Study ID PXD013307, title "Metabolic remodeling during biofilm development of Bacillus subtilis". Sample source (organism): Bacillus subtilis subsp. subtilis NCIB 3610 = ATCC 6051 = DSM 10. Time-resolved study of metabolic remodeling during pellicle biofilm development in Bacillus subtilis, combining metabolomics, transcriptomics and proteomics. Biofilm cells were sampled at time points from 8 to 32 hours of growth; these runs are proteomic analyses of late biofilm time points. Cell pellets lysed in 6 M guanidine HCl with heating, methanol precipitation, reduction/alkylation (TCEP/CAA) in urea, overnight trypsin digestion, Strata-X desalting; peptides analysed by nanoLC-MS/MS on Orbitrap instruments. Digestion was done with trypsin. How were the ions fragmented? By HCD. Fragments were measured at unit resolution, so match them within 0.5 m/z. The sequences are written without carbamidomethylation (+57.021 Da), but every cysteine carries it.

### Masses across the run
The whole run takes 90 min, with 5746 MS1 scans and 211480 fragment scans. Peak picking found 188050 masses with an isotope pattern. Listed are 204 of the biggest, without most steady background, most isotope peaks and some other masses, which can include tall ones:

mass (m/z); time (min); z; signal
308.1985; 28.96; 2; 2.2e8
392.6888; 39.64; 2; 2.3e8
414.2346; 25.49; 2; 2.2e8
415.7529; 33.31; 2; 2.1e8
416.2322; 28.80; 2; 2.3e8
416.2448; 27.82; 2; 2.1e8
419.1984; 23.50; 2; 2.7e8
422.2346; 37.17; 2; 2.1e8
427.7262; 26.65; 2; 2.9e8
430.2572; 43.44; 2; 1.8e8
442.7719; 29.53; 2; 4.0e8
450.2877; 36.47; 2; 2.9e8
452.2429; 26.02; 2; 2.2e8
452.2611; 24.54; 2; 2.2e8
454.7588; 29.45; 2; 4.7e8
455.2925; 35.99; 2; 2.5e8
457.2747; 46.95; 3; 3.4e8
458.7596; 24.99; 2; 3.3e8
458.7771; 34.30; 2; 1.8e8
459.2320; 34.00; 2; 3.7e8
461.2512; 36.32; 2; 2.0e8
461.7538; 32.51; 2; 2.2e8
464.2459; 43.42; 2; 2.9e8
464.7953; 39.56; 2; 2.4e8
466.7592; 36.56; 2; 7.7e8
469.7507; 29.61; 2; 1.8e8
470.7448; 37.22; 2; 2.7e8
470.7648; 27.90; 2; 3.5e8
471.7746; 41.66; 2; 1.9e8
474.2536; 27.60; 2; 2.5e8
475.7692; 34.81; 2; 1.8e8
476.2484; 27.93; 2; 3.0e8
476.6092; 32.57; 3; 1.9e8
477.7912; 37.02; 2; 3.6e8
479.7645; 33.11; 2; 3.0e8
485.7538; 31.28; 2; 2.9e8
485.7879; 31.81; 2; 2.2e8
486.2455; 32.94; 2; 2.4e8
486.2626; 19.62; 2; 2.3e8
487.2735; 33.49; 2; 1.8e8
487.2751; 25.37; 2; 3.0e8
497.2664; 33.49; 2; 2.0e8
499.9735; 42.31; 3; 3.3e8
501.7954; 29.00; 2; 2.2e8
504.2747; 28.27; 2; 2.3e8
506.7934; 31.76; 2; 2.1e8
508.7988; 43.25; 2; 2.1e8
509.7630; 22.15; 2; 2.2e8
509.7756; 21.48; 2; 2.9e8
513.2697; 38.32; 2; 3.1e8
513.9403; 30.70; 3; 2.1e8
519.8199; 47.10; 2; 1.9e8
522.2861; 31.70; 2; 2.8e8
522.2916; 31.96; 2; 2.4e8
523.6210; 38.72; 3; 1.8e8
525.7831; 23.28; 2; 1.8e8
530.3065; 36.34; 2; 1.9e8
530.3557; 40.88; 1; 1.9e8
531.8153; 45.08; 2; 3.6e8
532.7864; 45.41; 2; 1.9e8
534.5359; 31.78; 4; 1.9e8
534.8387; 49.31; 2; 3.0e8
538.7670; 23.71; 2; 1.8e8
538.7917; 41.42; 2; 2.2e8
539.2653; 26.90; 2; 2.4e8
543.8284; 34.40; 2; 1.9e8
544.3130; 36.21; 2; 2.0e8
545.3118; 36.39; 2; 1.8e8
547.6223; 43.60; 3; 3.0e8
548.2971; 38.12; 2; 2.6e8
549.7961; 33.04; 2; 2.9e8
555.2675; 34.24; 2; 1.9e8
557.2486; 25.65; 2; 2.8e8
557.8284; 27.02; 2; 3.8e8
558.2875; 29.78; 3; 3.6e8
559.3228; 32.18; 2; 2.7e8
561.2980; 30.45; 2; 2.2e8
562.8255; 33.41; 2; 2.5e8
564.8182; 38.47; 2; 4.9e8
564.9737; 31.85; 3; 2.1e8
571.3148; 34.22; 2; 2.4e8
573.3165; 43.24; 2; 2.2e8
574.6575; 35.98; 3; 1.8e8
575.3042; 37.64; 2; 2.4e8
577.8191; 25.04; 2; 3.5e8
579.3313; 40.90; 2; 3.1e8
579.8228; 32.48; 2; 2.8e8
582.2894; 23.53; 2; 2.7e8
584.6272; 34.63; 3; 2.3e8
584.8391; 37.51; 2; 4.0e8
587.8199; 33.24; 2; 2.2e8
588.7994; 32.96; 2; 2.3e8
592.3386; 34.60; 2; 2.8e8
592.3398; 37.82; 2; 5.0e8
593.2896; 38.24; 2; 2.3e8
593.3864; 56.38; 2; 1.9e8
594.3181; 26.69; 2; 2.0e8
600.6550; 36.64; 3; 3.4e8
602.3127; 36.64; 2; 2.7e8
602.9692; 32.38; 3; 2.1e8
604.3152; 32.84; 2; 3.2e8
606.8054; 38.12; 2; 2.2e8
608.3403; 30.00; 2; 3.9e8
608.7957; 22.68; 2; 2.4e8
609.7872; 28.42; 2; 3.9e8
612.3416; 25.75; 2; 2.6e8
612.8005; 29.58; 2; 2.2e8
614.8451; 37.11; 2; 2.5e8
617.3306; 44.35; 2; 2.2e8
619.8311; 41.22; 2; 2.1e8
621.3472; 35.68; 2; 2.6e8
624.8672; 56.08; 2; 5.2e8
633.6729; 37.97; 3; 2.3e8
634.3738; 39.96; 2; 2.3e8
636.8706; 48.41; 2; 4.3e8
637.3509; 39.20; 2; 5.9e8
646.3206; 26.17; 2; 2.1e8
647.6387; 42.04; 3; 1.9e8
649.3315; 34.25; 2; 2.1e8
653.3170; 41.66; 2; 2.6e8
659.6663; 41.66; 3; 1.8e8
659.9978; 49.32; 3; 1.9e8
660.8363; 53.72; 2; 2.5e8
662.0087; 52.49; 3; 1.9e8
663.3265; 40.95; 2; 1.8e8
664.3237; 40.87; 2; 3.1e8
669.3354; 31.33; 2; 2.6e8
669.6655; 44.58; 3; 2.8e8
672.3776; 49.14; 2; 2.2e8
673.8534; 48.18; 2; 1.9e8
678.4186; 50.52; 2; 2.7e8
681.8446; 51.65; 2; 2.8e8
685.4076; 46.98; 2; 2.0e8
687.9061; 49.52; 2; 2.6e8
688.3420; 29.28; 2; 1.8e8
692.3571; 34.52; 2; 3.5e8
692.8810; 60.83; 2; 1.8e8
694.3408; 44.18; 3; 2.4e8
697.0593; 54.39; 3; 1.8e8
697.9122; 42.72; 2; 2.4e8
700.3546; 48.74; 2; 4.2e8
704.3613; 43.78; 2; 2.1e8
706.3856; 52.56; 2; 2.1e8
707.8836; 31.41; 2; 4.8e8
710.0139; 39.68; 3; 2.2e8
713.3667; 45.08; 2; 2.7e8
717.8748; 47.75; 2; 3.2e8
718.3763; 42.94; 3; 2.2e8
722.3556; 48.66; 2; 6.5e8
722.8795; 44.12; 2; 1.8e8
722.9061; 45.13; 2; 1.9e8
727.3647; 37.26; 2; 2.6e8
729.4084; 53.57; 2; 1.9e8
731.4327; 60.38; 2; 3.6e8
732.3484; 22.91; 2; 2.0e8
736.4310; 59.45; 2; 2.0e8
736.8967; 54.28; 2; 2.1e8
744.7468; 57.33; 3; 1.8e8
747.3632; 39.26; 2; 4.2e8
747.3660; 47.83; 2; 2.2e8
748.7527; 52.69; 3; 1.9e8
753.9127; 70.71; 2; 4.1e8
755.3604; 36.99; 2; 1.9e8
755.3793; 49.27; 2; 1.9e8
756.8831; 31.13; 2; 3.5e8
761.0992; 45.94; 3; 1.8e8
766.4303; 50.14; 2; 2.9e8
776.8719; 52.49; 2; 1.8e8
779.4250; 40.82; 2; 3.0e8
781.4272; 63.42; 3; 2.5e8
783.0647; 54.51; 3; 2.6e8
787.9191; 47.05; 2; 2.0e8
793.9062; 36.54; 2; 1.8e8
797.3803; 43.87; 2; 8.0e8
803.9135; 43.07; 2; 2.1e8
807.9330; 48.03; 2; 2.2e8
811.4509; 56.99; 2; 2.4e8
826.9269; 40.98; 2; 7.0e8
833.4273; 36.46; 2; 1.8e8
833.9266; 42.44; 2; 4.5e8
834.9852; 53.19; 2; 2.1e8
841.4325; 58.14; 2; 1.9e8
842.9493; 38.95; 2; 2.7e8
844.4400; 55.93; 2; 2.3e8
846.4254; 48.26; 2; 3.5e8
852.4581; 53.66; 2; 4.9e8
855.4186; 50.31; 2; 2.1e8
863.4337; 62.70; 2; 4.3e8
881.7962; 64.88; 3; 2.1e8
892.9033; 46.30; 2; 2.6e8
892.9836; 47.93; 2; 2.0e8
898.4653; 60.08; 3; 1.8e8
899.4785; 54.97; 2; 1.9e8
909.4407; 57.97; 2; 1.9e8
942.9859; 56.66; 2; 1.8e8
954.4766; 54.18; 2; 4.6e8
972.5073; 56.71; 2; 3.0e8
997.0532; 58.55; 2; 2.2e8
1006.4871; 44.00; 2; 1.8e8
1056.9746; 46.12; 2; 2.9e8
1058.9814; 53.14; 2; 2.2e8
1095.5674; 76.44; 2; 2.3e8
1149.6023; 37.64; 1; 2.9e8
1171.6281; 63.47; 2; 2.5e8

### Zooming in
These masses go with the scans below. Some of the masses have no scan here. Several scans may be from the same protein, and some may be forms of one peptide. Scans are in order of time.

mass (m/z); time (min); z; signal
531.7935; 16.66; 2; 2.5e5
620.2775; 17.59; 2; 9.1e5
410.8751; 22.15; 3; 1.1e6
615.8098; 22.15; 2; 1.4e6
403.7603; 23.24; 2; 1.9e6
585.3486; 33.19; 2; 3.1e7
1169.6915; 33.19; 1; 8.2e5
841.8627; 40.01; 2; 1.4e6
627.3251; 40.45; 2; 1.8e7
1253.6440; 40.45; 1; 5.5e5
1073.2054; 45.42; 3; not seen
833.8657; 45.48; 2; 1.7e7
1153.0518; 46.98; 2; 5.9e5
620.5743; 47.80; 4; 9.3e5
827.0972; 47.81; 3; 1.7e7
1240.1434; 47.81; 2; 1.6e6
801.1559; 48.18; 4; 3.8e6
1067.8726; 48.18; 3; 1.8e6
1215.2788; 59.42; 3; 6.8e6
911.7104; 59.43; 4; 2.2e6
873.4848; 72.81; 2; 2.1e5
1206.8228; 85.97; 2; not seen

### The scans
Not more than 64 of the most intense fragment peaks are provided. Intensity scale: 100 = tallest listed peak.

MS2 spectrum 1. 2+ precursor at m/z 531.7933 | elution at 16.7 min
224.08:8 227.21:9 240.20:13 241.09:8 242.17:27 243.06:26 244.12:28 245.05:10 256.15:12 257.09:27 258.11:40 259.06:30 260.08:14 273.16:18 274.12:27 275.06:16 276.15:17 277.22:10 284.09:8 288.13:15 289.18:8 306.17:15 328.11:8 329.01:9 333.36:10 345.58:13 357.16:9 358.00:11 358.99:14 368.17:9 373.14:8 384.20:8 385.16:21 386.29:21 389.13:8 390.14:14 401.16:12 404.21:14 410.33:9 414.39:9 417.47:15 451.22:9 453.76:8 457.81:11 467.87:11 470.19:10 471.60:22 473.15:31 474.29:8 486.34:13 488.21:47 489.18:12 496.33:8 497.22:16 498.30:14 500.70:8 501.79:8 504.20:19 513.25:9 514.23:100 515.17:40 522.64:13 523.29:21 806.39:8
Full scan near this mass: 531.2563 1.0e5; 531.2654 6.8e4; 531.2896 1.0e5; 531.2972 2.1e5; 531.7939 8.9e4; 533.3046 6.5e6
Plausible peptides: no peptide assigned

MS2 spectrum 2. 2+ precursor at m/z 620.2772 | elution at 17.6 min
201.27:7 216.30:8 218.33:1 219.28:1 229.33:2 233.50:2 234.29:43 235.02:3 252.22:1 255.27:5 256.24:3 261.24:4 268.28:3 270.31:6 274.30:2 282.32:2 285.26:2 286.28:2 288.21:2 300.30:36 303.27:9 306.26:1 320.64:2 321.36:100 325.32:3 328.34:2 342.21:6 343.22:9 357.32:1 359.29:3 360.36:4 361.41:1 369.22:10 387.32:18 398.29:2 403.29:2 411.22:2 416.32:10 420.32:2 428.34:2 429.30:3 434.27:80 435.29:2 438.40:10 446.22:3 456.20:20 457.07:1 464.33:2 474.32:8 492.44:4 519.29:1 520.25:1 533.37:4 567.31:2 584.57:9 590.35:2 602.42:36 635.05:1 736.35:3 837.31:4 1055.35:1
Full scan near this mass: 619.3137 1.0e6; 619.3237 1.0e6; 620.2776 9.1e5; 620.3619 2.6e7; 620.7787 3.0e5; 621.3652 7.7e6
Plausible peptides: {"ALAM[+15.9949]TTDCNAR": "90%"}
Identified fragments: 343.22 = y3-NH3 | 584.57 = y10^2+ | 342.21 = y3-H2O | 837.31 = y7 | 360.36 = y3 | 736.35 = y6 | 361.41 = y3 isotope

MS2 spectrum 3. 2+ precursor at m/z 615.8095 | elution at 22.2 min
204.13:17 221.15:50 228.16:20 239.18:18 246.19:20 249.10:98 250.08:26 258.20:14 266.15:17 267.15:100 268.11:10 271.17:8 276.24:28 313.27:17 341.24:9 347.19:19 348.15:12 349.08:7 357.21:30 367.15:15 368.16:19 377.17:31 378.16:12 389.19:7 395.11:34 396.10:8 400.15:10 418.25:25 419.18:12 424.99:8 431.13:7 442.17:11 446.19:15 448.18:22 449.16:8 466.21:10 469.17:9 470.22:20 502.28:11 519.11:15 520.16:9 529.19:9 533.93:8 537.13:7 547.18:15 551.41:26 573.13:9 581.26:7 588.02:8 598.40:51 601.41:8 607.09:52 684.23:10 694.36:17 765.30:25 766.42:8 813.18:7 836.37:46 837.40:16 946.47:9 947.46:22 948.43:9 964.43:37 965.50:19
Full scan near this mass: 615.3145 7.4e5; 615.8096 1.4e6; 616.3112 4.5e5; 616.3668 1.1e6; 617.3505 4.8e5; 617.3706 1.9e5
Plausible peptides: {"EHQAAFEATVK": "99%"}
Identified fragments: 267.15 = b2 | 249.10 = b2-H2O | 607.09 = parent-H2O^2+ | 836.37 = y8 | 964.43 = y9 | 395.11 = b3 | 377.17 = b3-H2O | 551.41 = y10^2+ | 418.25 = y4 | 765.30 = y7 | 448.18 = b4-H2O | 947.46 = y9-NH3 | 228.16 = y2-H2O | 246.19 = y2 | 347.19 = y3 | 965.50 = y9 isotope | 694.36 = y6 | 837.40 = y8 isotope | 547.18 = y5 | 519.11 = b5-H2O | 367.15 = a3 | 684.23 = b6 | 466.21 = b4 | 948.43 = y9-NH3 isotope | 946.47 = y9-H2O | 396.10 = b3 isotope | 766.42 = y7 isotope | 537.13 = b5 | 813.18 = b7

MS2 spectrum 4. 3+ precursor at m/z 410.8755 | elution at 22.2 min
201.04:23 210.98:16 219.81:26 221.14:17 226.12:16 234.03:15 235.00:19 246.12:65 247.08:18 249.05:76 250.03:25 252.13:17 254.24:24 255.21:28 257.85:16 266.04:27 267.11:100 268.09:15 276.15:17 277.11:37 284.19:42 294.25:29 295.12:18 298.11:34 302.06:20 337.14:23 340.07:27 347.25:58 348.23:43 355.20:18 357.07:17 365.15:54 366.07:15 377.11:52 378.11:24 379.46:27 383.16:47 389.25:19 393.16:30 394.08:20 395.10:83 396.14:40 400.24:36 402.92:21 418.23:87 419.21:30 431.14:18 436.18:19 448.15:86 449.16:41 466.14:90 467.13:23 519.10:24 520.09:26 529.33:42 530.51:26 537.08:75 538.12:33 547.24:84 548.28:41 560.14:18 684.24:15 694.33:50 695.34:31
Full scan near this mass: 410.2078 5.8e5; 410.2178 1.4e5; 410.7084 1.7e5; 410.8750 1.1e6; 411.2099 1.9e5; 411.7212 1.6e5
Same neutral mass as scan 3, in a different charge state and at about the same time. The peaks in common include that scan's b3, b4, b6, y2, y3, y4, y5 and y6.
Plausible peptides: {"EHQAAFEATVK": "99%"}
Identified fragments: 267.11 = b2 | 466.14 = b4 | 418.23 = y4 | 448.15 = b4-H2O | 547.24 = y5 | 395.10 = b3 | 249.05 = b2-H2O | 246.12 = y2 | 347.25 = y3 | 377.11 = b3-H2O | 694.33 = y6 | 383.16 = y7^2+ | 548.28 = y5 isotope | 419.21 = y4 isotope | 467.13 = b4 isotope | 684.24 = b6

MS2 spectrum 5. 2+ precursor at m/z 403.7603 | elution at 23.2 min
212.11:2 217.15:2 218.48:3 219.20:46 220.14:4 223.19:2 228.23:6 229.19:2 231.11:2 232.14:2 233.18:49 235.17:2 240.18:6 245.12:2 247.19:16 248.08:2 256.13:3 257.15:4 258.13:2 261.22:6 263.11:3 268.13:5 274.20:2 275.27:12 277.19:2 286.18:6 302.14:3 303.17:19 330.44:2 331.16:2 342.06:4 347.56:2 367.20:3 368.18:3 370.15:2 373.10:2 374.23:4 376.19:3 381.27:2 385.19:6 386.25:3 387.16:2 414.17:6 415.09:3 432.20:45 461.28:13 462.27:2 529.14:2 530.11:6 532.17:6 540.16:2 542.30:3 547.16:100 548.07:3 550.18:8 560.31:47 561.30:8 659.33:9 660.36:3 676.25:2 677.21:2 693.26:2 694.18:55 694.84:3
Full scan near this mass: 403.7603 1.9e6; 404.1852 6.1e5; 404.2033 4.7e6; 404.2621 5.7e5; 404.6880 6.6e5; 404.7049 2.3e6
Plausible peptides: {"FVVSVKK": "99%"}
Identified fragments: 560.31 = y5 | 219.20 = a2 | 247.19 = b2 | 461.28 = y4 | 275.27 = y2 | 659.33 = y6 | 561.30 = y5 isotope | 374.23 = y3 | 542.30 = y5-H2O | 462.27 = y4 isotope

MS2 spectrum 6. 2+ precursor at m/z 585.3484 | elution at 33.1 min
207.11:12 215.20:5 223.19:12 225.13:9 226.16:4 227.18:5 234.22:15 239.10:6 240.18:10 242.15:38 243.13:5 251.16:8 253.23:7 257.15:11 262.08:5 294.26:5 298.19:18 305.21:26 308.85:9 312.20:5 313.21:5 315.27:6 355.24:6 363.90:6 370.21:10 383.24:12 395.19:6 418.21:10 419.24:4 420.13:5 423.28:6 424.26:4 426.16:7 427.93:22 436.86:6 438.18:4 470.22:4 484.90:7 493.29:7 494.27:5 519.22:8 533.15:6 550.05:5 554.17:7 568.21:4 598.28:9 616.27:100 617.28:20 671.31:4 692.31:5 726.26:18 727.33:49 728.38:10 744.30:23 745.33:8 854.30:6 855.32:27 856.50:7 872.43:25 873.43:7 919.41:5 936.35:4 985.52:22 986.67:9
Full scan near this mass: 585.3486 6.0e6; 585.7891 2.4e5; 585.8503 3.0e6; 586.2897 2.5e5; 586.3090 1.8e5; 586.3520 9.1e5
Plausible peptides: {"ALLQQPTIASK": "99%"}
Identified fragments: 616.27 = y6 | 727.33 = y7-NH3 | 855.32 = y8-NH3 | 305.21 = y3 | 872.43 = y8 | 744.30 = y7 | 427.93 = y8-H2O^2+ | 985.52 = y9 | 617.28 = y6 isotope | 298.19 = b3 | 234.22 = y2 | 418.21 = y4 | 728.38 = y7-NH3 isotope | 598.28 = y6-H2O | 986.67 = y9 isotope | 308.85 = y6^2+ | 745.33 = y7 isotope | 519.22 = y5 | 856.50 = y8-NH3 isotope | 873.43 = y8 isotope | 426.16 = b4 | 493.29 = y9^2+ | 919.41 = b9-NH3

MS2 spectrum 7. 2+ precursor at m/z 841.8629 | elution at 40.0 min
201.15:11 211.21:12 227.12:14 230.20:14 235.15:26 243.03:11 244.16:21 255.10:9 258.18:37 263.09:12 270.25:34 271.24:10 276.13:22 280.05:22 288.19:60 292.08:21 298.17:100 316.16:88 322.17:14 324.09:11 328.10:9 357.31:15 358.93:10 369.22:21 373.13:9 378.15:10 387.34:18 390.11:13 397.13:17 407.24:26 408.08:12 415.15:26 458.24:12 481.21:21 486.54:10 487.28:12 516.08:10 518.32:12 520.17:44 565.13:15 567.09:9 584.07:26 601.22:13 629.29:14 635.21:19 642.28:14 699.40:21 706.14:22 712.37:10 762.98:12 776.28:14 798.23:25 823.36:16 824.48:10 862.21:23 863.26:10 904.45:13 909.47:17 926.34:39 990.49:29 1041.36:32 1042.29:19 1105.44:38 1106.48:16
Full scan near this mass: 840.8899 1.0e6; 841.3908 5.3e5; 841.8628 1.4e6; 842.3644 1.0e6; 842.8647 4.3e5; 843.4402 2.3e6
Plausible peptides: {"EWVYDQYDYM[+15.9949]VR": "99%"}
Identified fragments: 298.17 = b2-H2O | 316.16 = b2 | 288.19 = a2 | 1105.44 = y8 | 990.49 = y7 | 415.15 = b3 | 584.07 = y4 | 862.21 = y6 | 699.40 = y5 | 397.13 = b3-H2O | 1106.48 = y8 isotope | 863.26 = y6 isotope

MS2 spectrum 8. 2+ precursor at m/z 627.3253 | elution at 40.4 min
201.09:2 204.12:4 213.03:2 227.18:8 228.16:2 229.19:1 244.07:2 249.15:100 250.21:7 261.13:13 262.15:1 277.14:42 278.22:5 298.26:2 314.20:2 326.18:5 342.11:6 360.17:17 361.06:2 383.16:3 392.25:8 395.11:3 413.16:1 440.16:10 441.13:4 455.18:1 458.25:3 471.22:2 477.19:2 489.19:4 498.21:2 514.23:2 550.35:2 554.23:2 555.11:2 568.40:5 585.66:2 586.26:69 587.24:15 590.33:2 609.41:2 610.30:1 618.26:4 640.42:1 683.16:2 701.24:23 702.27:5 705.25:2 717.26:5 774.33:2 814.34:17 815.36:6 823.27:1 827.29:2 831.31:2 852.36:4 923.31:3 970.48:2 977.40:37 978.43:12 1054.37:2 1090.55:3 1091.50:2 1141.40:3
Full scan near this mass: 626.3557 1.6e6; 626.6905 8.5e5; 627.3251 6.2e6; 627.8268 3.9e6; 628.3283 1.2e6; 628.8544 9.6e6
Plausible peptides: {"YLYLDPEVGGK": "99%"}
Identified fragments: 249.15 = a2 | 586.26 = y6 | 277.14 = b2 | 977.40 = y9 | 701.24 = y7 | 814.34 = y8 | 360.17 = y4 | 587.24 = y6 isotope | 261.13 = y3 | 978.43 = y9 isotope | 440.16 = b3 | 815.36 = y8 isotope | 702.27 = y7 isotope | 568.40 = y6-H2O | 441.13 = b3 isotope | 204.12 = y2 | 618.26 = parent-H2O^2+ | 1090.55 = y10 | 1091.50 = y10 isotope | 361.06 = y4 isotope

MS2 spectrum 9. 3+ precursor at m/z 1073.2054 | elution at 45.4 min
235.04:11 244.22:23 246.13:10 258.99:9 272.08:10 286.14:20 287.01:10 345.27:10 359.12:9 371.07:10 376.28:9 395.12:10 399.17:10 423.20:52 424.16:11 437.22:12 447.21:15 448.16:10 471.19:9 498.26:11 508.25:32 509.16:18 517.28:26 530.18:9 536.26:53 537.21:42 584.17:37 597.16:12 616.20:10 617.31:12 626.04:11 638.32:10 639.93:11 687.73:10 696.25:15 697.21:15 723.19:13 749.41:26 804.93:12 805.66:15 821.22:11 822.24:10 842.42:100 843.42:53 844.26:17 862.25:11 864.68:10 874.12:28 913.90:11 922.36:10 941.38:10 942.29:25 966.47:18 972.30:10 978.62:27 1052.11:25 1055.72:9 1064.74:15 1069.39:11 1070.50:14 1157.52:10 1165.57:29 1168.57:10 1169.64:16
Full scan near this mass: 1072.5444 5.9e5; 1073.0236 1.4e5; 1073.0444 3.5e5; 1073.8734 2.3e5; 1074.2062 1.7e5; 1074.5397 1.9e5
Plausible peptides: {"DAVHIGEVTADGILAIQNQDGQQM[+15.9949]IHAQTK": "99%"}
Identified fragments: 536.26 = b5 | 423.20 = b4 | 584.17 = y5 | 508.25 = a5 | 1165.57 = b12 | 286.14 = b3 | 447.21 = y4 | 913.90 = y16^2+ | 639.93 = b13^2+ | 424.16 = b4 isotope | 1157.52 = y10 | 922.36 = b9 | 1055.72 = y19^2+ | 359.12 = y3-NH3 | 376.28 = y3

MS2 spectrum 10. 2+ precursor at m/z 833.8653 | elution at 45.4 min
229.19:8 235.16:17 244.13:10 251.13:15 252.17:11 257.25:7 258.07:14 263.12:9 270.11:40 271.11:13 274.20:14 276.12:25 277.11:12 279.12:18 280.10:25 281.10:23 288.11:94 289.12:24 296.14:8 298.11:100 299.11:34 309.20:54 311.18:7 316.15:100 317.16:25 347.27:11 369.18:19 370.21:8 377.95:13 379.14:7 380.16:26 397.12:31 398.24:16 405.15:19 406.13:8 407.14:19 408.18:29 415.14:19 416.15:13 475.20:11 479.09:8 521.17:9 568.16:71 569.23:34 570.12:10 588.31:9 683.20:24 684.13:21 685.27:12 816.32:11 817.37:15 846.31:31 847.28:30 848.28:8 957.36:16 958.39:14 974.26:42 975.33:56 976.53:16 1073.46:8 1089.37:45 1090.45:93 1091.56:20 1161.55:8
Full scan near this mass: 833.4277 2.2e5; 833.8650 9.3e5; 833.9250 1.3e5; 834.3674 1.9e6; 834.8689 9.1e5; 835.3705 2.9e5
Compared with scan 7, the neutral mass is about 16.00 Da lighter. Recurring here: scan 7's b2 and b3. Shifted by that mass: that scan's y4 to 568.16, y5 to 683.20, y6 to 846.31, y7 to 974.26, y8 to 1089.37.
Plausible peptides: {"EWVYDQYDYMVR": "99%"}
Identified fragments: 316.15 = b2 | 298.11 = b2-H2O | 288.11 = a2 | 568.16 = y4 | 1089.37 = y8 | 974.26 = y7 | 569.23 = y4 isotope | 397.12 = b3-H2O | 846.31 = y6 | 683.20 = y5 | 415.14 = b3 | 405.15 = y3 | 957.36 = y7-NH3 | 274.20 = y2 | 257.25 = y2-NH3

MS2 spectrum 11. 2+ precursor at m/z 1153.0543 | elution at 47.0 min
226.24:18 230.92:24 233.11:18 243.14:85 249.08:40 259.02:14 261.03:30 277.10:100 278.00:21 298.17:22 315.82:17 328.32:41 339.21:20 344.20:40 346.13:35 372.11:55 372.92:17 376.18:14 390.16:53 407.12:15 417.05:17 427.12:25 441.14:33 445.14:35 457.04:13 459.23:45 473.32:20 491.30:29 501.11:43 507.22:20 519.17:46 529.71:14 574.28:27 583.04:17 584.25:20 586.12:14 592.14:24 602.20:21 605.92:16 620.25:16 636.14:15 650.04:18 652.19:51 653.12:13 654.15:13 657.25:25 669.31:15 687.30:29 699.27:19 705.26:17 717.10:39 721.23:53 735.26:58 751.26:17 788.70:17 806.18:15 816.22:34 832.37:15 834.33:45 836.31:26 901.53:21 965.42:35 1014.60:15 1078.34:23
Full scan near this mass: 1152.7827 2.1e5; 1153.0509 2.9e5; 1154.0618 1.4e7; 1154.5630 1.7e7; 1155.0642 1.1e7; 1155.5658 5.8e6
Plausible peptides: {"EFLETDVPAPQIEDANEM[+15.9949]LK": "99%"}
Identified fragments: 277.10 = b2 | 243.14 = y2-NH3 | 735.26 = b6 | 372.11 = b3-H2O | 390.16 = b3 | 721.23 = y6 | 652.19 = y11^2+ | 519.17 = b4 | 834.33 = b7 | 501.11 = b4-H2O | 249.08 = a2 | 965.42 = y8 | 836.31 = y7 | 1078.34 = y9 | 602.20 = b5-H2O | 372.92 = b3-H2O isotope | 620.25 = b5 | 407.12 = y3 | 259.02 = b2-H2O

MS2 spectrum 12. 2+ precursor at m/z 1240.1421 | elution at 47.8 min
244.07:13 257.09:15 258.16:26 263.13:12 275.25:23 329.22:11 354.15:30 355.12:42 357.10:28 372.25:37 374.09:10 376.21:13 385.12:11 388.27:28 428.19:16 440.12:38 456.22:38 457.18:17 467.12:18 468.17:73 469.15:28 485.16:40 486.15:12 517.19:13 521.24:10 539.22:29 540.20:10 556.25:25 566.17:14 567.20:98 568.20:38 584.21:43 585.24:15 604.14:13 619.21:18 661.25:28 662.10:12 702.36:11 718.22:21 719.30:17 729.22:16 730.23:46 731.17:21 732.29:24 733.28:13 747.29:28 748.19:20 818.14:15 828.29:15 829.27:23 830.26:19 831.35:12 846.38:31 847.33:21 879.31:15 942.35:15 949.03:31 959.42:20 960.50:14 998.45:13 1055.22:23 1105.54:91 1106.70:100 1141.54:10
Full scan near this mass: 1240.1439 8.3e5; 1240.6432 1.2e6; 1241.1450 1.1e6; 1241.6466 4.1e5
Plausible peptides: {"QAGDLVYVIGETKPEFAGSELQK": "99%"}
Identified fragments: 567.20 = b6-NH3 | 1105.54 = y10 | 468.17 = b5-NH3 | 730.23 = b7-NH3 | 584.21 = b6 | 355.12 = b4-NH3 | 485.16 = b5 | 568.20 = b6-NH3 isotope | 372.25 = b4 | 846.38 = b8 | 354.15 = b4-H2O | 747.29 = b7 | 469.15 = b5-NH3 isotope | 661.25 = y6 | 388.27 = y3 | 556.25 = a6 | 732.29 = y7 | 829.27 = b8-NH3 | 275.25 = y2 | 847.33 = b8 isotope | 731.17 = b7-NH3 isotope | 959.42 = b9 | 467.12 = b5-H2O | 729.22 = b7-H2O | 942.35 = b9-NH3 | 585.24 = b6 isotope | 828.29 = b8-H2O | 879.31 = y8 | 257.09 = b3 | 960.50 = b9 isotope | 566.17 = b6-H2O | 733.28 = y7 isotope | 604.14 = y5 | 998.45 = b10-H2O | 517.19 = y4 | 486.15 = b5 isotope | 662.10 = y6 isotope

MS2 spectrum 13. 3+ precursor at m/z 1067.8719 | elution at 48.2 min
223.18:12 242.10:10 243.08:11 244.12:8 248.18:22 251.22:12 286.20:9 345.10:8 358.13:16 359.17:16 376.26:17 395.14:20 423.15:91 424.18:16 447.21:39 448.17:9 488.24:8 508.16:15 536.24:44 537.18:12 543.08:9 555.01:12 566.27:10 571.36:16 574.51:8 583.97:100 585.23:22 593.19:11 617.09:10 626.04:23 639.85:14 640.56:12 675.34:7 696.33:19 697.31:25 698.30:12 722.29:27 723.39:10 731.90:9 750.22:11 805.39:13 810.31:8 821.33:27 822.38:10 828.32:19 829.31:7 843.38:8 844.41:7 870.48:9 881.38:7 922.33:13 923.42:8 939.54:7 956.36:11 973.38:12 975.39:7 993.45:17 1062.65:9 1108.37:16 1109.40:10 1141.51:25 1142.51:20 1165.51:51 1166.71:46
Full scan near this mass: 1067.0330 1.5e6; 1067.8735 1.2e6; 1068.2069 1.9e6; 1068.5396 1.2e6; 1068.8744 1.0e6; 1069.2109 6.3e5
Relative to scan 9, this peptide measures about 16.00 Da lighter. Shared peaks include scan 9's b3, b4, b5, b9, b12, b13^2+, y3 and y4. Moved by the same mass: that scan's y10 to 1141.51.
Plausible peptides: {"DAVHIGEVTADGILAIQNQDGQQMIHAQTK": "99%"}
Identified fragments: 423.15 = b4 | 1165.51 = b12 | 536.24 = b5 | 447.21 = y4 | 821.33 = b8 | 722.29 = b7 | 1141.51 = y10 | 697.31 = y6 | 248.18 = y2 | 1142.51 = y10 isotope | 395.14 = a4 | 828.32 = y7 | 696.33 = b14^2+ | 376.26 = y3 | 993.45 = b10 | 359.17 = y3-NH3 | 424.18 = b4 isotope | 571.36 = y10^2+ | 1108.37 = b11 | 358.13 = y3-H2O | 639.85 = b13^2+ | 922.33 = b9 | 555.01 = b11^2+ | 537.18 = b5 isotope | 698.30 = y6 isotope | 956.36 = y8 | 593.19 = b6 | 723.39 = b7 isotope | 822.38 = b8 isotope | 566.27 = y5-H2O | 1109.40 = b11 isotope | 870.48 = y15^2+ or y24^3+ | 448.17 = y4 isotope | 286.20 = b3 | 731.90 = b15^2+ | 843.38 = b17-H2O^2+ | 923.42 = b9 isotope | 810.31 = y7-H2O | 829.31 = y7 isotope | 975.39 = b10-H2O | 939.54 = y8-NH3

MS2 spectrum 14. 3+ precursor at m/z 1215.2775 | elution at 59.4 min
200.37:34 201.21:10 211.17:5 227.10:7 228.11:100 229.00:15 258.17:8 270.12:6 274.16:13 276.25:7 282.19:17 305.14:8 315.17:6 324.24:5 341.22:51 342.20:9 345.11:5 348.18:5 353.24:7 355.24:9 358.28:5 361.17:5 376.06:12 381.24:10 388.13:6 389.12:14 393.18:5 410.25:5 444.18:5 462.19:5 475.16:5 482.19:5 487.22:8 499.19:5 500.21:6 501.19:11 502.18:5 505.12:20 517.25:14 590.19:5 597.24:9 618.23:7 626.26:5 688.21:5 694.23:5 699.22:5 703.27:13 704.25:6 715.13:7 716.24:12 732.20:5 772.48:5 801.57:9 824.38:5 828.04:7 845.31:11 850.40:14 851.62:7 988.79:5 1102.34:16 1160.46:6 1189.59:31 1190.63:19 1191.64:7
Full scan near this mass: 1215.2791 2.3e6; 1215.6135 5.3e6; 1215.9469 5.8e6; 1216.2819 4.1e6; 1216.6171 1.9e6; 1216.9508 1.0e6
Plausible peptides: {"NIICSGAEPLAVTDNLNFGNPEKPEIFWQIEK": "90%"}
Identified fragments: 228.11 = b2 | 341.22 = b3 | 1189.59 = y9 | 1190.63 = y9 isotope | 1102.34 = y18^2+ | 517.25 = y4 | 850.40 = y6 | 389.12 = y3 | 703.27 = y5 | 716.24 = b7 | 501.19 = b4 | 845.31 = b8 | 258.17 = y2-H2O | 276.25 = y2 | 704.25 = y5 isotope | 500.21 = y4-NH3 | 482.19 = y7^2+ | 499.19 = y4-H2O | 324.24 = b3-NH3 | 699.22 = b7-NH3 | 772.48 = y12^2+ | 502.18 = b4 isotope

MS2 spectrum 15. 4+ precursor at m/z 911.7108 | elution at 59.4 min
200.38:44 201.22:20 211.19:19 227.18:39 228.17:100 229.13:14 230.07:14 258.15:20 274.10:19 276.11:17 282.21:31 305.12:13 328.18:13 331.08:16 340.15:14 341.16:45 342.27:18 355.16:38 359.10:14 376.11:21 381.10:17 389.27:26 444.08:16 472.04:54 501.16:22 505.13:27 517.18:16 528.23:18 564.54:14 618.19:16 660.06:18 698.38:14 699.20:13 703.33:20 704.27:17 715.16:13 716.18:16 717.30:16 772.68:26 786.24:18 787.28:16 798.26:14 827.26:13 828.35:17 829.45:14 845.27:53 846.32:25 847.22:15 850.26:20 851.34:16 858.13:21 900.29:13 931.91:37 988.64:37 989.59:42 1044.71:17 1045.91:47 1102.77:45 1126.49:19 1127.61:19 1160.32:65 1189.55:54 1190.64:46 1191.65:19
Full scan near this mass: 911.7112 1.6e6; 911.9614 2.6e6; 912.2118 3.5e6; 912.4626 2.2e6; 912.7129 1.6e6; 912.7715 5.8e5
The same neutral mass as scan 14, at another charge and at about the same time. The peaks in common include scan 14's b7, b8, y2, y3, y4, y5, y6 and y9.
Plausible peptides: {"NIICSGAEPLAVTDNLNFGNPEKPEIFWQIEK": "99%"}
Identified fragments: 228.17 = b2 | 1189.55 = y9 | 845.27 = b8 | 1190.64 = y9 isotope | 341.16 = b3 | 988.64 = y16^2+ | 389.27 = y3 | 846.32 = b8 isotope | 501.16 = b4 | 850.26 = y6 | 703.33 = y5 | 1126.49 = b11 | 276.11 = y2 | 517.18 = y4 | 716.18 = b7 | 827.26 = b8-H2O

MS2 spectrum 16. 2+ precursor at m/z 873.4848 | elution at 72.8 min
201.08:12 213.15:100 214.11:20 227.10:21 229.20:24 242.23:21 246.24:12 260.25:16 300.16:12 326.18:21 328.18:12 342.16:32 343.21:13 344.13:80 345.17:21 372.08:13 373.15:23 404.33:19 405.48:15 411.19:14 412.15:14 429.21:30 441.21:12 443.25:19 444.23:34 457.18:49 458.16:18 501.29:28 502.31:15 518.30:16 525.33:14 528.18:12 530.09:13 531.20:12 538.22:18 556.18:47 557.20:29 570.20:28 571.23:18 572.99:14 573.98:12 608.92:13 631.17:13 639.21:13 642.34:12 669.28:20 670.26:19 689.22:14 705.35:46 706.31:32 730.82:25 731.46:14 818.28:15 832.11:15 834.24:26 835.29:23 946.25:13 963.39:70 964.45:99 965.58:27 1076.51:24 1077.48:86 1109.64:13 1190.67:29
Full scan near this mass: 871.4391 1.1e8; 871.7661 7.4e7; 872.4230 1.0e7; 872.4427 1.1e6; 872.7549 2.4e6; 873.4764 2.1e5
Plausible peptides: no peptide assigned

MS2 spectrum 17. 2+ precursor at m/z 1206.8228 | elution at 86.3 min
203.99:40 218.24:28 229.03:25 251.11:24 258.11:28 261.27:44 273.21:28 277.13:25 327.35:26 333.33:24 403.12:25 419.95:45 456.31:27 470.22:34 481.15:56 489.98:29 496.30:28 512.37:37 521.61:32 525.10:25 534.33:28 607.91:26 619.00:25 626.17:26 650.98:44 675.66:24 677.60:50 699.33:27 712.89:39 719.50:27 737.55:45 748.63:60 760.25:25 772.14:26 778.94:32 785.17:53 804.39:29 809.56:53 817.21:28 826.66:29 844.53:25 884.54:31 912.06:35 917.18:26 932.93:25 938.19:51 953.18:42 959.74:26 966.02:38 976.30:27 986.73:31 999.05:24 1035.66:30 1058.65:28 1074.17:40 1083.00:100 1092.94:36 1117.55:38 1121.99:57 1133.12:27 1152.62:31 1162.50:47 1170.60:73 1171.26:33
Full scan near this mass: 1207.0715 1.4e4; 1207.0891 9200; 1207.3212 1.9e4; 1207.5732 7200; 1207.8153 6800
Plausible peptides: no reliable match

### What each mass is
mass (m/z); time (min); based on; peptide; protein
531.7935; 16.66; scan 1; unassigned; -
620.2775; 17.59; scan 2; ALAM[+15.9949]TTDCNAR; purL
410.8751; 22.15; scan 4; EHQAAFEATVK; purL
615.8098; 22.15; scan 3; EHQAAFEATVK; purL
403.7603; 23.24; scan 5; FVVSVKK; purL
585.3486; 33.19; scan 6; ALLQQPTIASK; purL
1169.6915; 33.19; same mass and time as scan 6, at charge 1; ALLQQPTIASK; purL
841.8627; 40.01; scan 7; EWVYDQYDYM[+15.9949]VR; purL
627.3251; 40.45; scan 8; YLYLDPEVGGK; purL
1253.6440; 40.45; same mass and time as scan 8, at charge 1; YLYLDPEVGGK; purL
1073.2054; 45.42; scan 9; DAVHIGEVTADGILAIQNQDGQQM[+15.9949]IHAQTK; purL
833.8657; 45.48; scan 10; EWVYDQYDYMVR; purL
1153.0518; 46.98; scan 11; EFLETDVPAPQIEDANEM[+15.9949]LK; purL
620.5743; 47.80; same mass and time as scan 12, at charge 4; QAGDLVYVIGETKPEFAGSELQK; purL
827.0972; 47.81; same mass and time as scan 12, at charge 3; QAGDLVYVIGETKPEFAGSELQK; purL
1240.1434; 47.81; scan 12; QAGDLVYVIGETKPEFAGSELQK; purL
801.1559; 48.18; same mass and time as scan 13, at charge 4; DAVHIGEVTADGILAIQNQDGQQMIHAQTK; purL
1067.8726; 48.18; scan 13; DAVHIGEVTADGILAIQNQDGQQMIHAQTK; purL
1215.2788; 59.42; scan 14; NIICSGAEPLAVTDNLNFGNPEKPEIFWQIEK; purL
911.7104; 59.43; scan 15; NIICSGAEPLAVTDNLNFGNPEKPEIFWQIEK; purL
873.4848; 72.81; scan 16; unassigned; -
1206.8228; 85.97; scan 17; unassigned; -

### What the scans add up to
- Scans 2, 3, 4, 5, 6, 7, 8, 9, 10, 11, 12, 13, 14 and 15: 10 peptides of Phosphoribosylformylglycinamidine synthase subunit PurL (purL, P12042). These scans cover residues 393-435, 457-478, 487-518, 575-597 and 677-724 of its 742 residues.